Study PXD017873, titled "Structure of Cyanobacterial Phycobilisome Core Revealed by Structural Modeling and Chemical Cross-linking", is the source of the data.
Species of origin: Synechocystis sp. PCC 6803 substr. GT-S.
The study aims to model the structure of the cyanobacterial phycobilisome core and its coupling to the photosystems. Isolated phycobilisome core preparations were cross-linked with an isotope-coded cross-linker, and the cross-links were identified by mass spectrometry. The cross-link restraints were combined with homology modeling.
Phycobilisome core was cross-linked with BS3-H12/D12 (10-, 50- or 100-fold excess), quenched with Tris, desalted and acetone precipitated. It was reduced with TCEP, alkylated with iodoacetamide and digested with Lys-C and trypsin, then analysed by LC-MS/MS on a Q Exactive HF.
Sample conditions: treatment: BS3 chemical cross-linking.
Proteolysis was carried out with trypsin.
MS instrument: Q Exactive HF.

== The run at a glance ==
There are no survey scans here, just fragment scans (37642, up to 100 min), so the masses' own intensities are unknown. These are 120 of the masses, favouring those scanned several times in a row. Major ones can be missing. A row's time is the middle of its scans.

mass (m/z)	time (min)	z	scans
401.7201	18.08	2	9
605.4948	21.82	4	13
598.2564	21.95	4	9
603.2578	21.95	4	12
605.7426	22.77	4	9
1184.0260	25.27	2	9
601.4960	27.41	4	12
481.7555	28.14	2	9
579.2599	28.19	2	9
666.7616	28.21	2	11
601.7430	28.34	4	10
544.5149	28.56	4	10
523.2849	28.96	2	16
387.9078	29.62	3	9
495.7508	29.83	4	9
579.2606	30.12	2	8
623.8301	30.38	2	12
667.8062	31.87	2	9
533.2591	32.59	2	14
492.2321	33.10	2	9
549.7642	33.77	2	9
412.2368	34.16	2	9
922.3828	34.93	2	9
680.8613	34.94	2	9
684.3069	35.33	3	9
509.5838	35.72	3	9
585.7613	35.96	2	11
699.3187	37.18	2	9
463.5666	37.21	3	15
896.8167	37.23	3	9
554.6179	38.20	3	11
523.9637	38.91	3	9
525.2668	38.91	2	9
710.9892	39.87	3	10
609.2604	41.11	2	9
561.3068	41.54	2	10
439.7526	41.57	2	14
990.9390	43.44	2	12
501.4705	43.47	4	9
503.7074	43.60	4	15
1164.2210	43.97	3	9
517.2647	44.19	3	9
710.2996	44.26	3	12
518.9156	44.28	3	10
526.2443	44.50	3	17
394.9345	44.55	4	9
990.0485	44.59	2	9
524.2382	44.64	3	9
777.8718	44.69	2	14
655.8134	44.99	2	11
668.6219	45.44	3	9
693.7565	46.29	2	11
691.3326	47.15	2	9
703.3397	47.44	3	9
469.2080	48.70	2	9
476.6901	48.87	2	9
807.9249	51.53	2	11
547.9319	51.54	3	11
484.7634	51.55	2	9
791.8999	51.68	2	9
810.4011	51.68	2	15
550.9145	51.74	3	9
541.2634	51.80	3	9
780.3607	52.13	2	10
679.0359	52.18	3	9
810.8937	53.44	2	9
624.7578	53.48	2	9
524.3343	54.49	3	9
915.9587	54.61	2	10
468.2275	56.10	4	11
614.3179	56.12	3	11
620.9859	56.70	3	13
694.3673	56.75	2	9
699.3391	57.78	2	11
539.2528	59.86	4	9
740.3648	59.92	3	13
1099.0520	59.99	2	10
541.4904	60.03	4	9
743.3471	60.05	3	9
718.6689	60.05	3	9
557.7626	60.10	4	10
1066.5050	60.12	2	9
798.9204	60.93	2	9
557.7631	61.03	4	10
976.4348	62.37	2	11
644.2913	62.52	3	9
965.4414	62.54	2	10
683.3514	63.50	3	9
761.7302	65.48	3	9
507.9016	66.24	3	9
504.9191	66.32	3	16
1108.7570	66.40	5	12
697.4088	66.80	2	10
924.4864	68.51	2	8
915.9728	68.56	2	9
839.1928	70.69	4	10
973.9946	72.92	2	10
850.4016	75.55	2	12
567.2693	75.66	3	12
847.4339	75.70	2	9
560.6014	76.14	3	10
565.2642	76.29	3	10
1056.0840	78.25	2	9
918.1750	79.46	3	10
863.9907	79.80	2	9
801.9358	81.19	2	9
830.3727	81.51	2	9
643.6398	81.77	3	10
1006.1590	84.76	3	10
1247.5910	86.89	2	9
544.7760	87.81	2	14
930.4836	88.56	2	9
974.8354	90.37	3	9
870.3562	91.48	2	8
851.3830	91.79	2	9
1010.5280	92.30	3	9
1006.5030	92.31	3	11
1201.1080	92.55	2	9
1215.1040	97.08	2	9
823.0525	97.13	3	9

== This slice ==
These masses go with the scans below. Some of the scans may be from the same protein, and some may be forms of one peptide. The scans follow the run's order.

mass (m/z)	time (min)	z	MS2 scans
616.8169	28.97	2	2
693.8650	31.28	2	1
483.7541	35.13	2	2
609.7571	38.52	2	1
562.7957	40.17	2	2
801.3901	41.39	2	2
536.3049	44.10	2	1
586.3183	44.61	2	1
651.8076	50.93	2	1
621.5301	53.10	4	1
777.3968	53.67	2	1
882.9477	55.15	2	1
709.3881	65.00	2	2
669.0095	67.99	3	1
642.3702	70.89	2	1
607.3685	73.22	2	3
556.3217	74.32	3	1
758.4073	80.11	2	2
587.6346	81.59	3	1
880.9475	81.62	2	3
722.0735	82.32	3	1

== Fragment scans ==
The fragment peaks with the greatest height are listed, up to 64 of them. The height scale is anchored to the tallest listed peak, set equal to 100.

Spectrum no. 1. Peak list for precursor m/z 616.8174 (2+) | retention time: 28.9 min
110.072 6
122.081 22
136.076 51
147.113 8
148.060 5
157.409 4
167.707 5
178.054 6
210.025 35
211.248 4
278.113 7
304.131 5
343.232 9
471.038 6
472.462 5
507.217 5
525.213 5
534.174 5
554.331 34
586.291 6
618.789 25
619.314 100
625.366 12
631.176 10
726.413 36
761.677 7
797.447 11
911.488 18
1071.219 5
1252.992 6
Identified fragments: immonium Y (136.076); y1 (147.113); internal YN (278.113); b3-H2O (304.131); y3 (343.232); b5 (507.217); y5 (554.331); y6 (625.366); y7 (726.413); y8 (797.447); y9 (911.488)
Proposed sequence: GTYNATAPNPVK [0.99]

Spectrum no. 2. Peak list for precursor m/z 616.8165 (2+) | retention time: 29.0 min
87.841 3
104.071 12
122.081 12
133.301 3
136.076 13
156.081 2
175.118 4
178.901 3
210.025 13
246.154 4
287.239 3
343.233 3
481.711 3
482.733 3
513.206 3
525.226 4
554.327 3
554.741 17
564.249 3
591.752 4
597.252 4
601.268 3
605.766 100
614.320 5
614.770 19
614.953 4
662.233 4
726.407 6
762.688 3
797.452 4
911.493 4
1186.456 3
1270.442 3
Same precursor as scan 1 and at about the same time. Shared peaks include that scan's y3, y5, y7, y8 and y9.
Identified fragments: immonium Y (136.076); y3 (343.233); y5 (554.327); y7 (726.407); y8 (797.452); y9 (911.493)
Proposed sequence: GTYNATAPNPVK [0.90]

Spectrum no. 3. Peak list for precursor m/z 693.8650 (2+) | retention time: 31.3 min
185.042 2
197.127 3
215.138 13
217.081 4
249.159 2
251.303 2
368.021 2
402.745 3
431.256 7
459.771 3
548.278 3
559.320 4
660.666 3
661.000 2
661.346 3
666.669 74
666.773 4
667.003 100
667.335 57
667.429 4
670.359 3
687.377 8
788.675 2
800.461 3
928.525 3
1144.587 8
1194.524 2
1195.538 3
Identified fragments: a2 (215.138); y4 (431.256); y5 (559.320); y6-NH3 (670.359); y6 (687.377); y7 (800.461); y8 (928.525); y10 (1144.587)
Proposed sequence: EISEQIQQGQVK [0.90]

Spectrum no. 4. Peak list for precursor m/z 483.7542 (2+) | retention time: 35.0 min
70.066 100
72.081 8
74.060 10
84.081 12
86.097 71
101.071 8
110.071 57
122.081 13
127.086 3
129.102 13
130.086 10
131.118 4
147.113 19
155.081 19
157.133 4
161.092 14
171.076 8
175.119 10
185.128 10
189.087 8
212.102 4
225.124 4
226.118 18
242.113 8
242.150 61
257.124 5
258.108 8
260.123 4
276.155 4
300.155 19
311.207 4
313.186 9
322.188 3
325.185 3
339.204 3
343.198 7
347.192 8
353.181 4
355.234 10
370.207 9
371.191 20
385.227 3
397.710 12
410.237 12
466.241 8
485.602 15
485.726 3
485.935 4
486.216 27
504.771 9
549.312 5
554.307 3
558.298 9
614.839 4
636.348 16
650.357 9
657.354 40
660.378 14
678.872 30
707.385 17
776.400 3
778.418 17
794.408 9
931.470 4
Identified fragments: a1 (74.060); immonium L/I (86.097); a2 (161.092); b2-H2O (171.076); y1 (175.119); b2 (189.087); b3-H2O (242.113); b3 (260.123); y4 (549.312); y5 (636.348); y6 (707.385); y7 (778.418)
Proposed sequence: TSAASFINR [0.99]

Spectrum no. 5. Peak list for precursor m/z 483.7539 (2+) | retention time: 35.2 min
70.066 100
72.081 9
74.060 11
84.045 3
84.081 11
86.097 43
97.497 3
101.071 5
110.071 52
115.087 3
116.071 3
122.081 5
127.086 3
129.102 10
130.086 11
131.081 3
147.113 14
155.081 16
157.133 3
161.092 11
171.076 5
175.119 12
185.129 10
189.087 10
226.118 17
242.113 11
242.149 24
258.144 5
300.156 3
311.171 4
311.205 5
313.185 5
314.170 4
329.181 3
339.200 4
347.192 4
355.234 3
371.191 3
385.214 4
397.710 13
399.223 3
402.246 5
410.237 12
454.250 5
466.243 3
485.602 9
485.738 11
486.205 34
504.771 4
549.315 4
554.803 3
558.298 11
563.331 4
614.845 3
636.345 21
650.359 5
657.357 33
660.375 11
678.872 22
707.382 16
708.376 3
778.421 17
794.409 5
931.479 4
Same precursor as scan 4 and at about the same time. Shared peaks include scan 4's b2, y1, y4, y5, y6 and y7.
Identified fragments: a1 (74.060); immonium L/I (86.097); a2 (161.092); b2-H2O (171.076); y1 (175.119); b2 (189.087); b3-H2O (242.113); y3 (402.246); y4 (549.315); y5 (636.345); y6 (707.382); y7 (778.421)
Proposed sequence: TSAASFINR [0.99]

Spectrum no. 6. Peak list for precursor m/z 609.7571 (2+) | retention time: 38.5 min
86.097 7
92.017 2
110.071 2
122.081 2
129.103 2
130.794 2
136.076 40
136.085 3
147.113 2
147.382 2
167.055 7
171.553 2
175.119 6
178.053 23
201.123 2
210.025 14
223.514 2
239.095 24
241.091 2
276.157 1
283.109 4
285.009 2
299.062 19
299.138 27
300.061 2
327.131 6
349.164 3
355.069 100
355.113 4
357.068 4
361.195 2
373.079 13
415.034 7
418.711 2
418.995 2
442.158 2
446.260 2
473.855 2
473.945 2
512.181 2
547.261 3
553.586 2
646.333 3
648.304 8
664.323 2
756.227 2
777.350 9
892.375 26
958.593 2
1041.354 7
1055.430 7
Identified fragments: immonium Y (136.076); y1 (175.119); a2 (299.138); b2 (327.131); y2 (361.195); b3 (442.158); y4 (547.261); y5 (648.304); y6 (777.350); y7 (892.375); y8 (1055.430)
Proposed sequence: YYDETGEWR [0.99]

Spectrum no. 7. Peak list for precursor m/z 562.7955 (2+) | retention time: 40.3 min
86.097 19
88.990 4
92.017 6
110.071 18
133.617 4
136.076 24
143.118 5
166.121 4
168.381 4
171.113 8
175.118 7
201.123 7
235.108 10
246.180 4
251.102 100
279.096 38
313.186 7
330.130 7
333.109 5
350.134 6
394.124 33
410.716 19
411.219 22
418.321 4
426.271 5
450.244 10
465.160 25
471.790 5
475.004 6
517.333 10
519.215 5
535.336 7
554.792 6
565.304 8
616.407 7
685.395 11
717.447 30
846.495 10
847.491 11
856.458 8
Identified fragments: immonium Y (136.076); internal VA-CO (143.118); internal VA (171.113); internal TV (201.123); y2 (246.180); a2 (251.102); b2 (279.096); y5 (517.333); y6 (616.407); y7 (717.447); y8 (846.495); y8 isotope (847.491)
Proposed sequence: DYETVTVAVK [0.99]

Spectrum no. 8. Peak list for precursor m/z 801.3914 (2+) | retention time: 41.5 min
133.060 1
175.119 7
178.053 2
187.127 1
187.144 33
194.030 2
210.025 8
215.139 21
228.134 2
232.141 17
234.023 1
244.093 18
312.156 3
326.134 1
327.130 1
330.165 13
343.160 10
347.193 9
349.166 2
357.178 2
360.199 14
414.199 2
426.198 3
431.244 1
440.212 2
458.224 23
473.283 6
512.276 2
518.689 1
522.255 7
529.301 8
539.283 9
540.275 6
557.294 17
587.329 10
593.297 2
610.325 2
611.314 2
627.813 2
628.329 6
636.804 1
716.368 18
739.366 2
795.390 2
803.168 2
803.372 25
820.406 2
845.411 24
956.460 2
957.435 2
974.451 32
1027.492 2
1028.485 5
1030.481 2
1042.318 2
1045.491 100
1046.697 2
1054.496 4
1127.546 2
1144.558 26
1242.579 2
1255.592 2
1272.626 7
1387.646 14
Identified fragments: y1 (175.119); a2 (187.144); b2 (215.139); internal QV (228.134); y2 (232.141); internal DQ (244.093); b3-H2O (312.156); b3 (330.165); internal DQV (343.160); internal LDQ (357.178); y3 (360.199); y7-H2O++ (414.199); b4-H2O (440.212); b4 (458.224); y4 (473.283); a5 (529.301); b5-H2O (539.283); b5 (557.294); y5 (587.329); b6-H2O (610.325); y11-H2O++ (627.813); b6 (628.329); y6 (716.368); b7-H2O (739.366); y7 (845.411); y8-NH3 (957.435); y8 (974.451); y9 (1045.491); y10 (1144.558); b11 (1242.579); y11-NH3 (1255.592); y11 (1272.626); y12 (1387.646)
Proposed sequence: TLDQVAEEENLQGR [0.99]

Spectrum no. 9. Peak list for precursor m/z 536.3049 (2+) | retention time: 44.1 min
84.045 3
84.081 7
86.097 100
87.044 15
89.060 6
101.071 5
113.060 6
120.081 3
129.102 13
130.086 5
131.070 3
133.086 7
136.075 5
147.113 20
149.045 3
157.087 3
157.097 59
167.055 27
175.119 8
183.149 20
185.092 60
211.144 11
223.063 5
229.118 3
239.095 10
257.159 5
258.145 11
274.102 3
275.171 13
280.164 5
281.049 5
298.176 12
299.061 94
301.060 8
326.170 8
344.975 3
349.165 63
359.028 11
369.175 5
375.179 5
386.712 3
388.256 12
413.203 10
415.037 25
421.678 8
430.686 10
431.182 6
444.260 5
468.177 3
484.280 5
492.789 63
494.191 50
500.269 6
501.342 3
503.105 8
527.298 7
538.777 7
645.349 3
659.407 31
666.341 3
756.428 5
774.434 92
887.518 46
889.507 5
Identified fragments: immonium Q-NH3 (84.045); immonium K-NH3 (84.081); immonium L/I (86.097); immonium Q (101.071); y1-H2O (129.102); y1-NH3 (130.086); y1 (147.113); a2 (157.097); internal PI-CO (183.149); b2 (185.092); internal PI (211.144); internal ID (229.118); y2-H2O (257.159); y2-NH3 (258.145); internal DGT (274.102); y2 (275.171); b3-H2O (280.164); b3 (298.176); internal PID (326.170); y3 (388.256); b4 (413.203); y8++ (444.260); y9-NH3++ (484.280); y9++ (492.789); y4 (501.342); parent-H2O++ (527.298); y6 (659.407); b7-H2O (666.341); y7-H2O (756.428); y7 (774.434); y8 (887.518)
Proposed sequence: SPIDGTLLQK [0.99]

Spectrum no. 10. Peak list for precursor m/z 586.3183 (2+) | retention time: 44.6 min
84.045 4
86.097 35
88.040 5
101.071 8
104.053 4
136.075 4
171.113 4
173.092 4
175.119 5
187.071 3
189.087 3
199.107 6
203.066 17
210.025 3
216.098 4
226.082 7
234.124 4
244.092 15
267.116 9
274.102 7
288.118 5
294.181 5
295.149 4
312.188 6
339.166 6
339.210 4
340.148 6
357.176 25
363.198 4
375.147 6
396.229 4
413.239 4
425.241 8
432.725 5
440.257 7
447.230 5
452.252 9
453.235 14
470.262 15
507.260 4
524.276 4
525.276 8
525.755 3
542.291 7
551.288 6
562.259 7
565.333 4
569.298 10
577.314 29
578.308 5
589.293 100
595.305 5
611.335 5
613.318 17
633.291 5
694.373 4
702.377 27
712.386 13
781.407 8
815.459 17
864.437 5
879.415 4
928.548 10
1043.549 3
Identified fragments: immonium E-H2O (84.045); immonium L/I (86.097); immonium D (88.040); a1 (101.071); y1 (175.119); internal TS (189.087); a2 (216.098); b2-H2O (226.082); b2 (244.092); y5++ (295.149); b3-H2O (339.166); b3-NH3 (340.148); b3 (357.176); y3 (363.198); b4-H2O (452.252); b4-NH3 (453.235); b4 (470.262); b5-H2O (565.333); parent-H2O++ (577.314); y5 (589.293); y6 (702.377); y7 (815.459); y8 (928.548)
Proposed sequence: QDLLIPETSR [0.99]

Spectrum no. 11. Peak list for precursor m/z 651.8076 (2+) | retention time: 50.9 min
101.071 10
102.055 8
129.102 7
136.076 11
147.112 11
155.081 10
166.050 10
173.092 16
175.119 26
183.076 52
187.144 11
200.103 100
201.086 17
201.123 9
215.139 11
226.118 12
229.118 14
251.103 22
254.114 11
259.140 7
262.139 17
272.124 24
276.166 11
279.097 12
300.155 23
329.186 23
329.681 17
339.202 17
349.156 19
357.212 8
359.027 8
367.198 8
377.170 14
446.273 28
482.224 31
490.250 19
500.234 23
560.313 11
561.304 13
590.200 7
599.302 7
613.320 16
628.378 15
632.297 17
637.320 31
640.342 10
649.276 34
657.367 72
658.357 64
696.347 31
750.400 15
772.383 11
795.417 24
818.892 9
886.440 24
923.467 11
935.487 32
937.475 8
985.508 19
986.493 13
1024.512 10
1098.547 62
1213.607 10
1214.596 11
Identified fragments: immonium Q (101.071); immonium Y (136.076); y1 (175.119); a2 (251.103); b2 (279.097); y5 (696.347); y6 (795.417); y7 (923.467); y8 (1024.512)
Proposed sequence: DYTQVYQVMR [0.90]

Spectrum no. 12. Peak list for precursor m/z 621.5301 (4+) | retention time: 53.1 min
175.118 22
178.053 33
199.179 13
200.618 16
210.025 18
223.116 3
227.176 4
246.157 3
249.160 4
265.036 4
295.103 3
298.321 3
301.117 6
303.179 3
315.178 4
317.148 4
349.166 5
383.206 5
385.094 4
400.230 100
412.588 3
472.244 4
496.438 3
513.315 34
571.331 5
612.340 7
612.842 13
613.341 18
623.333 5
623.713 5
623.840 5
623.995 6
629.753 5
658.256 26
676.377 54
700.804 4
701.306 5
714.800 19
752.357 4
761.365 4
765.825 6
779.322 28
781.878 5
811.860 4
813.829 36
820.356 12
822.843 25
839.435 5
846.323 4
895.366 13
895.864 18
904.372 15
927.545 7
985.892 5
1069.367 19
Identified fragments: y1 (175.118); y3++ (200.618); y2 (303.179); y3-NH3 (383.206); y3 (400.230); y4 (513.315); b11++ (629.753); b12++ (658.256); y5 (676.377); b13++ (714.800); b14++ (779.322); b15-H2O++ (813.829); b15++ (822.843); y6 (839.435); b16-H2O++ (895.366); b16-NH3++ (895.864); b16++ (904.372); b17++ (985.892)
Proposed sequence: SDNHYGGEHNFGLESYYLPQR [0.99]

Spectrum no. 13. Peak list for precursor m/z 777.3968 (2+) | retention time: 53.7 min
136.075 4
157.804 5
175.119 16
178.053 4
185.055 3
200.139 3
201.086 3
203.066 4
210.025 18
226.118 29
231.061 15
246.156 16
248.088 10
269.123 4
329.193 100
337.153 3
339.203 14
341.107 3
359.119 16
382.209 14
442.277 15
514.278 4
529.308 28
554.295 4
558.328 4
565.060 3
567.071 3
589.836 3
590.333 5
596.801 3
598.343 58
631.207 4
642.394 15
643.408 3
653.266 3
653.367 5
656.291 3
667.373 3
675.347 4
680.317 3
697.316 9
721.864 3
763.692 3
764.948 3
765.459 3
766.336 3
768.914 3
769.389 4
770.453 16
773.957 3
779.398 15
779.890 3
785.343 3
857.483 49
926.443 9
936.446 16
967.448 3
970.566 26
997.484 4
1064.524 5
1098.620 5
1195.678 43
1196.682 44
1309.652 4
Identified fragments: y1 (175.119); a2 (203.066); internal QP (226.118); b2 (231.061); y3 (329.193); internal PQL (339.203); b3-H2O (341.107); b3 (359.119); y4 (442.277); y5 (529.308); internal PQLSQ (554.295); y11++ (598.343); y6 (642.394); y12-H2O++ (653.367); internal PQLSQL (667.373); b6 (697.316); b7-H2O (766.336); y7 (770.453); y8 (857.483); y9 (970.566); y10 (1098.620); y11 (1195.678); y11 isotope (1196.682)
Proposed sequence: DDQPQLSQLSLPGR [0.99]

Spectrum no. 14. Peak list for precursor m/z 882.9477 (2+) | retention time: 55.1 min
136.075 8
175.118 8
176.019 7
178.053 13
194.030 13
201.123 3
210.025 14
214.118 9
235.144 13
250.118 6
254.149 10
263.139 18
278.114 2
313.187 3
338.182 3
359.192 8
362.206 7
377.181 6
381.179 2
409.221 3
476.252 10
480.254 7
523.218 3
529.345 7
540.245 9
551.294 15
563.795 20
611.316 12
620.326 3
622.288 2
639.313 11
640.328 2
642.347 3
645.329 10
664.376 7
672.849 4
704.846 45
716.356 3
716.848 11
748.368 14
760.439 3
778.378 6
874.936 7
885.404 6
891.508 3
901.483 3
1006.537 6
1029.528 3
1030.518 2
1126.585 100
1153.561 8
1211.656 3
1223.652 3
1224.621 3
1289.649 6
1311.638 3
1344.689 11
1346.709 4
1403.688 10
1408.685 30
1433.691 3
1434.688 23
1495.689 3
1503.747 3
Identified fragments: immonium Y (136.075); y1 (175.118); a2 (235.144); b2 (263.139); internal VVN (313.187); b3 (362.206); internal VNY (377.181); b4 (476.252); y4 (529.345); y10++ (563.795); a5 (611.316); b5-NH3 (622.288); b5 (639.313); y11++ (645.329); y7 (901.483); y9 (1029.528); y10 (1126.585); y11 (1289.649); y12 (1403.688)
Proposed sequence: YVVNYPGAEQDLQIR [0.99]

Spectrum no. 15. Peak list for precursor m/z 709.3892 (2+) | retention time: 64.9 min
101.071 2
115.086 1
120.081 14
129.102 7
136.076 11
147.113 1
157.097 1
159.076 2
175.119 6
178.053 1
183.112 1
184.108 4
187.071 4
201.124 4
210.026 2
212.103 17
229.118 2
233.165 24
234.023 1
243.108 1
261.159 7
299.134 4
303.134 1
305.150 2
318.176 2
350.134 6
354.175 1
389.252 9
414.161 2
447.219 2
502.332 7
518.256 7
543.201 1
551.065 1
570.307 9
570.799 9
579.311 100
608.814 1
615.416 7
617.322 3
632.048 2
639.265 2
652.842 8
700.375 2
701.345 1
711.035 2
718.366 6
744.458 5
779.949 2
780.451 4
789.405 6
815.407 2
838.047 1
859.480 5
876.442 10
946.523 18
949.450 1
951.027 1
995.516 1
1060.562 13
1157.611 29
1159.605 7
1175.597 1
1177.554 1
Identified fragments: immonium F (120.081); y1 (175.119); internal PN-CO (184.108); internal PN (212.103); a2 (233.165); b2 (261.159); internal PNS (299.134); y3 (389.252); internal PNSD (414.161); y4 (502.332); internal PNSDE (543.201); y10-H2O++ (570.307); y10-NH3++ (570.799); y10++ (579.311); y5 (615.416); y11++ (652.842); parent-H2O++ (700.375); y6 (744.458); y7 (859.480); y8 (946.523); y9 (1060.562); y10 (1157.611)
Proposed sequence: LFPNSDELLTIR [0.99]

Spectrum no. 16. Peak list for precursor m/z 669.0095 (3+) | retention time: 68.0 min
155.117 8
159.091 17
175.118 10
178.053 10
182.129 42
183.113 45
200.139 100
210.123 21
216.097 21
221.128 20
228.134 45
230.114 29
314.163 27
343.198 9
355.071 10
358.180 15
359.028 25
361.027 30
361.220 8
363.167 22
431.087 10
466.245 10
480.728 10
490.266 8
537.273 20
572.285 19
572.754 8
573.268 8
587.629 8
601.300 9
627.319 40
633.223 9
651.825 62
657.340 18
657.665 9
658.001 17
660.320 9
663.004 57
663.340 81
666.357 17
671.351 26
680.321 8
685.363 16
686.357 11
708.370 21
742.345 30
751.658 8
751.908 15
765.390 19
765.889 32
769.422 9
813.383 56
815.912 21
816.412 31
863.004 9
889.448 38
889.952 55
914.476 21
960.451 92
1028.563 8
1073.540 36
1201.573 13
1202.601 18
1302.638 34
Identified fragments: y1 (175.118); a2 (200.139); b2-H2O (210.123); internal TN (216.097); b2 (228.134); internal TQ (230.114); y5++ (314.163); internal ITQ (343.198); b3-NH3 (358.180); y3 (361.220); y6-NH3++ (363.167); y8++ (480.728); y4 (490.266); y9++ (537.273); b5-H2O (572.285); b5-NH3 (573.268); y10++ (601.300); y5 (627.319); y11++ (651.825); parent-H2O+++ (663.004); parent-NH3+++ (663.340); b6-H2O (685.363); b6-NH3 (686.357); y12++ (708.370); y6 (742.345); y13++ (765.390); y13++ isotope (765.889); y7 (813.383); y14++ (815.912); y14++ isotope (816.412); y15++ (889.448); y15++ isotope (889.952); b8-H2O (914.476); y8 (960.451); y9 (1073.540); y11 (1302.638)
Proposed sequence: QVFTNITQIFADHEVSR [0.99]

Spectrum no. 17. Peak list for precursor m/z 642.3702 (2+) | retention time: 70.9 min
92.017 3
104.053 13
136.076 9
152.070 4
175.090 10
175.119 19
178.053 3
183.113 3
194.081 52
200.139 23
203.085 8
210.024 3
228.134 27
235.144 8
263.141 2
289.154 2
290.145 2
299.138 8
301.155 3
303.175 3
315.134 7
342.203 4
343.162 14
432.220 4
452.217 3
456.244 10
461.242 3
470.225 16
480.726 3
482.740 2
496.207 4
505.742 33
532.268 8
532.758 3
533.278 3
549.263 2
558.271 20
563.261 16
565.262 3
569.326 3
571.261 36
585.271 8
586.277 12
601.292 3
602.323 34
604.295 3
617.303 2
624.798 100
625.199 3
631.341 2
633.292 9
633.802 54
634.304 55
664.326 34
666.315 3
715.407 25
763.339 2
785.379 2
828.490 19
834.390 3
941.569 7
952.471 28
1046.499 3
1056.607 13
Identified fragments: y1 (175.119); a2 (200.139); b2 (228.134); y2 (303.175); internal LDL (342.203); b3 (343.162); y3 (432.220); b4 (456.244); b5 (569.326); y5 (602.323); y6 (715.407); y7 (828.490); y8 (941.569); y9 (1056.607)
Proposed sequence: NLDLLLGLEQR [0.99]

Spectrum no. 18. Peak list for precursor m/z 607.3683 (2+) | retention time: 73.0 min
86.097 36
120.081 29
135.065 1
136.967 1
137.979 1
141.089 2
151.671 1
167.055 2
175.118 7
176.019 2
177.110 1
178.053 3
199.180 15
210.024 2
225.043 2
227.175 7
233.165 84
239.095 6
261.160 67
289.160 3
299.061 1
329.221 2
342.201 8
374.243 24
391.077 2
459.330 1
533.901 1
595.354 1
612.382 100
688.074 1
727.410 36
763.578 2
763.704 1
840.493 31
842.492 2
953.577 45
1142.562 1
Identified fragments: immonium L/I (86.097); immonium F (120.081); y1 (175.118); internal IL-CO (199.180); internal IL (227.175); a2 (233.165); b2 (261.160); y2 (289.160); internal LID (342.201); b3 (374.243); y5-NH3 (595.354); y5 (612.382); y6 (727.410); y7 (840.493); y8 (953.577)
Proposed sequence: FILIDPLINR [0.99]

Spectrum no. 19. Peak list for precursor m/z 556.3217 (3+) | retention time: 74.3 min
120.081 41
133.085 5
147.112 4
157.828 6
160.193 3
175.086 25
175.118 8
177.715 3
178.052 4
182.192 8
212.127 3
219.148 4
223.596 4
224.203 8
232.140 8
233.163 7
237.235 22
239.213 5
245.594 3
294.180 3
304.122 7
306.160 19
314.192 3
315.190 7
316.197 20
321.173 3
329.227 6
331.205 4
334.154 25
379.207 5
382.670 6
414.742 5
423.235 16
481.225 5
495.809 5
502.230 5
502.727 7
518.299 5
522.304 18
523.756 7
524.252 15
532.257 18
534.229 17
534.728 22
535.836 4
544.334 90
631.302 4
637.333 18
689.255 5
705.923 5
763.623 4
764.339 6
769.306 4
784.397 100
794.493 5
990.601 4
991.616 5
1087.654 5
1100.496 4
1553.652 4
Identified fragments: immonium F (120.081); y1 (147.112); internal VPP (294.180); a2 (306.160); b2 (334.154); b3 (481.225); y9++ (495.809); y10++ (544.334); y7 (794.493); y9 (990.601); y10 (1087.654)
Proposed sequence: FWFVPPVVQGHLIK [0.70]

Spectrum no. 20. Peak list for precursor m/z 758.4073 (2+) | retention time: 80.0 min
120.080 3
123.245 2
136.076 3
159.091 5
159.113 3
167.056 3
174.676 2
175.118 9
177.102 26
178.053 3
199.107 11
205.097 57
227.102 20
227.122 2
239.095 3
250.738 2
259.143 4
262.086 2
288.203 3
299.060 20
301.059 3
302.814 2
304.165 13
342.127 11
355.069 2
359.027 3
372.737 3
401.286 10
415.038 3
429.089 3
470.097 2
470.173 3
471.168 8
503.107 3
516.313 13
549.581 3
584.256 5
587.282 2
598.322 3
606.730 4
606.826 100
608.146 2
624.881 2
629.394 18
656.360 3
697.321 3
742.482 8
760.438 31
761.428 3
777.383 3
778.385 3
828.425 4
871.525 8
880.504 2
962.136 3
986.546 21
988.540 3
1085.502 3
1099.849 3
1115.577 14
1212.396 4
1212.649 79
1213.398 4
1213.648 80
Identified fragments: immonium F (120.080); y1 (175.118); a2 (177.102); internal PE-CO (199.107); b2 (205.097); internal PE (227.102); y2 (288.203); b3 (304.165); internal PED (342.127); y3 (401.286); internal PEDE (471.168); y4 (516.313); internal PEDEL (584.256); y10++ (606.826); y5 (629.394); y11++ (656.360); y6 (742.482); y7 (871.525); y8 (986.546); y10 (1212.649); y10 isotope (1213.648)
Proposed sequence: GFVPEDELIDILR [0.99]

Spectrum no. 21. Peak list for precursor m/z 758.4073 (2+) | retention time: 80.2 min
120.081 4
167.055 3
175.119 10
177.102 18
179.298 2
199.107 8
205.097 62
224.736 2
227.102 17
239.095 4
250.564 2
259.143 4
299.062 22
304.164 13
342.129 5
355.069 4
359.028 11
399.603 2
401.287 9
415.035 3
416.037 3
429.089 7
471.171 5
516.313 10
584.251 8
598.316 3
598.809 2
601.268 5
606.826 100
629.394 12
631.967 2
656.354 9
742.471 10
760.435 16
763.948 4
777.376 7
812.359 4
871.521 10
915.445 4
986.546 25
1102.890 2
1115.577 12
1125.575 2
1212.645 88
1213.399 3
The same precursor as scan 20 and at about the same time. Shared peaks include scan 20's y4, y5, y6, y7, y8, y10, y10++ and y11++.
Identified fragments: immonium F (120.081); y1 (175.119); a2 (177.102); internal PE-CO (199.107); b2 (205.097); internal PE (227.102); b3 (304.164); internal PED (342.129); y3 (401.287); internal PEDE (471.171); y4 (516.313); internal PEDEL (584.251); y10-NH3++ (598.316); y10++ (606.826); y5 (629.394); y11++ (656.354); y6 (742.471); y7 (871.521); y8 (986.546); y9 (1115.577); y10 (1212.645)
Proposed sequence: GFVPEDELIDILR [0.99]

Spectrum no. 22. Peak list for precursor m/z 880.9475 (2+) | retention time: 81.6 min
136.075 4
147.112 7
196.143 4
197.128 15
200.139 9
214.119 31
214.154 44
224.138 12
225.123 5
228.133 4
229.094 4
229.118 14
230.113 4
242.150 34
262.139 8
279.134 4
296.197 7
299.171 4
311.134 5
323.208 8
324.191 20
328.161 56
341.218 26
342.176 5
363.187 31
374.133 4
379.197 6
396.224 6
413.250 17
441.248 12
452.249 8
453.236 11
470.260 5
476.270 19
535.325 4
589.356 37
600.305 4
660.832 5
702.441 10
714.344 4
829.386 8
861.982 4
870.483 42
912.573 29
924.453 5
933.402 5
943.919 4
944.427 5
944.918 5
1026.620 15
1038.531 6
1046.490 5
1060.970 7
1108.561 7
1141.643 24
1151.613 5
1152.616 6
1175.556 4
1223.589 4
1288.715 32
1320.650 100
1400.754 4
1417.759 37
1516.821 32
Identified fragments: y1 (147.112); b2 (214.119); b3-NH3 (311.134); b3 (328.161); internal NNI (342.176); a4 (413.250); b4 (441.248); y4 (535.325); y11++ (660.832); y7 (924.453); y9 (1108.561); y10 (1223.589); y11 (1320.650)
Proposed sequence: VNNIPDALMEEFLQK [0.99]
Probable co-eluting peptide: QLVEFDNPLILITDK, 2+, precursor 879.49. Ions: b2 (242.150); y2 (262.139); b3 (341.218); y3 (363.187); b4 (470.260); y4 (476.270); y5 (589.356); y6 (702.441); y8 (912.573); y9 (1026.620); y10 (1141.643); y11 (1288.715); y12 (1417.759); y13 (1516.821)

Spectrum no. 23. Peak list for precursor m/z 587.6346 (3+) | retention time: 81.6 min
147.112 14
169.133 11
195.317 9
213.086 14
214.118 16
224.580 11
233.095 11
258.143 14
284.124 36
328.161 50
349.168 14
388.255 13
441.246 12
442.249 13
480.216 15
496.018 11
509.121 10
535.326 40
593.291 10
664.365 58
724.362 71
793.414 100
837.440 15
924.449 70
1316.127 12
Same neutral mass as scan 22, at another charge and at about the same time. Shared peaks include scan 22's b2, b3, b4, y1, y4 and y7.
Identified fragments: y1 (147.112); internal PD (213.086); b2 (214.118); y2-NH3 (258.143); internal PDA (284.124); b3 (328.161); y3 (388.255); b4 (441.246); y4 (535.326); y5 (664.365); b7 (724.362); y6 (793.414); b8 (837.440); y7 (924.449)
Proposed sequence: VNNIPDALMEEFLQK [0.99]

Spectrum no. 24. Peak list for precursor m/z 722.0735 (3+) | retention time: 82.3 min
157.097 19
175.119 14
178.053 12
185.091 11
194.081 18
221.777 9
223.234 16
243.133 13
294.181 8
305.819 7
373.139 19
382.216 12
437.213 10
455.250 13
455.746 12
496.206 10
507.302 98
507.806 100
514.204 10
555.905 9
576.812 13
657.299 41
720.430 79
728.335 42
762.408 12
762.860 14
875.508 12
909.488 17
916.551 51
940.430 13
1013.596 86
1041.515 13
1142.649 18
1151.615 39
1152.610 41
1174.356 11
Identified fragments: a2 (157.097); b2 (185.091); internal IE (243.133); internal PPV (294.181); b8++ (455.250); y9++ (507.302); y9++ isotope (507.806); y6 (720.430); b7 (762.408); b8 (909.488); y8 (916.551); y9 (1013.596); y10 (1142.649); b10 (1151.615); b10 isotope (1152.610)
Proposed sequence: SPIDLVHFIEPPVPSLIYK [0.90]

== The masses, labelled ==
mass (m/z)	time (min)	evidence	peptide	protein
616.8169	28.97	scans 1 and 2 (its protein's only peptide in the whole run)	GTYNATAPNPVK	slr1223 (rests on one peptide)
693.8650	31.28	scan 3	EISEQIQQGQVK	Slr6012 protein (Q6YRT3)
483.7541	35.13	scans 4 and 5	TSAASFINR	Slr0907 protein (Q55374)
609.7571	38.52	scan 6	YYDETGEWR	Slr0907 protein (Q55374)
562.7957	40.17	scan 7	DYETVTVAVK	Slr0907 protein (Q55374)
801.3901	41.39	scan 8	TLDQVAEEENLQGR	Slr0907 protein (Q55374)
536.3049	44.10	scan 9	SPIDGTLLQK	Slr0907 protein (Q55374)
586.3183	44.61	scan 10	QDLLIPETSR	Slr0907 protein (Q55374)
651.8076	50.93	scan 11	DYTQVYQVMR	Slr0907 protein (Q55374)
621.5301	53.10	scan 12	SDNHYGGEHNFGLESYYLPQR	Slr0907 protein (Q55374)
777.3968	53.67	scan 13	DDQPQLSQLSLPGR	Slr0907 protein (Q55374)
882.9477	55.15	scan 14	YVVNYPGAEQDLQIR	Slr6012 protein (Q6YRT3)
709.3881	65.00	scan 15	LFPNSDELLTIR	Slr0907 protein (Q55374)
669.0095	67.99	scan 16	QVFTNITQIFADHEVSR	Slr0907 protein (Q55374)
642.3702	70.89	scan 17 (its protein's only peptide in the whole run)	NLDLLLGLEQR	minD (rests on one peptide)
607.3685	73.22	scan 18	FILIDPLINR	Slr0907 protein (Q55374)
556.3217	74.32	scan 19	FWFVPPVVQGHLIK (uncertain)	Slr0907 protein (Q55374), if the peptide is right
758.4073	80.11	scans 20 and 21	GFVPEDELIDILR	Slr0907 protein (Q55374)
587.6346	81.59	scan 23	VNNIPDALMEEFLQK	Slr0907 protein (Q55374)
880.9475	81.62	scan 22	VNNIPDALMEEFLQK	Slr0907 protein (Q55374)
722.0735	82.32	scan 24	SPIDLVHFIEPPVPSLIYK	Slr0907 protein (Q55374)

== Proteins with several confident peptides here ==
- Scans 3 and 14: 2 peptides of Slr6012 protein (slr6012, Q6YRT3). These scans cover residues 206-217 and 650-664 of its 730 residues.
- Scans 4, 5, 6, 7, 8, 9, 10, 11, 12, 13, 15, 16, 18, 20, 21, 22, 23 and 24: 15 peptides of Slr0907 protein (slr0907, Q55374). These scans cover residues 53-64, 261-273, 436-456, 462-478, 515-529, 662-675, 695-703, 774-802, 837-846, 897-920, 978-996 and 1003-1012 of its 1014 residues. Scan 19 may belong here too.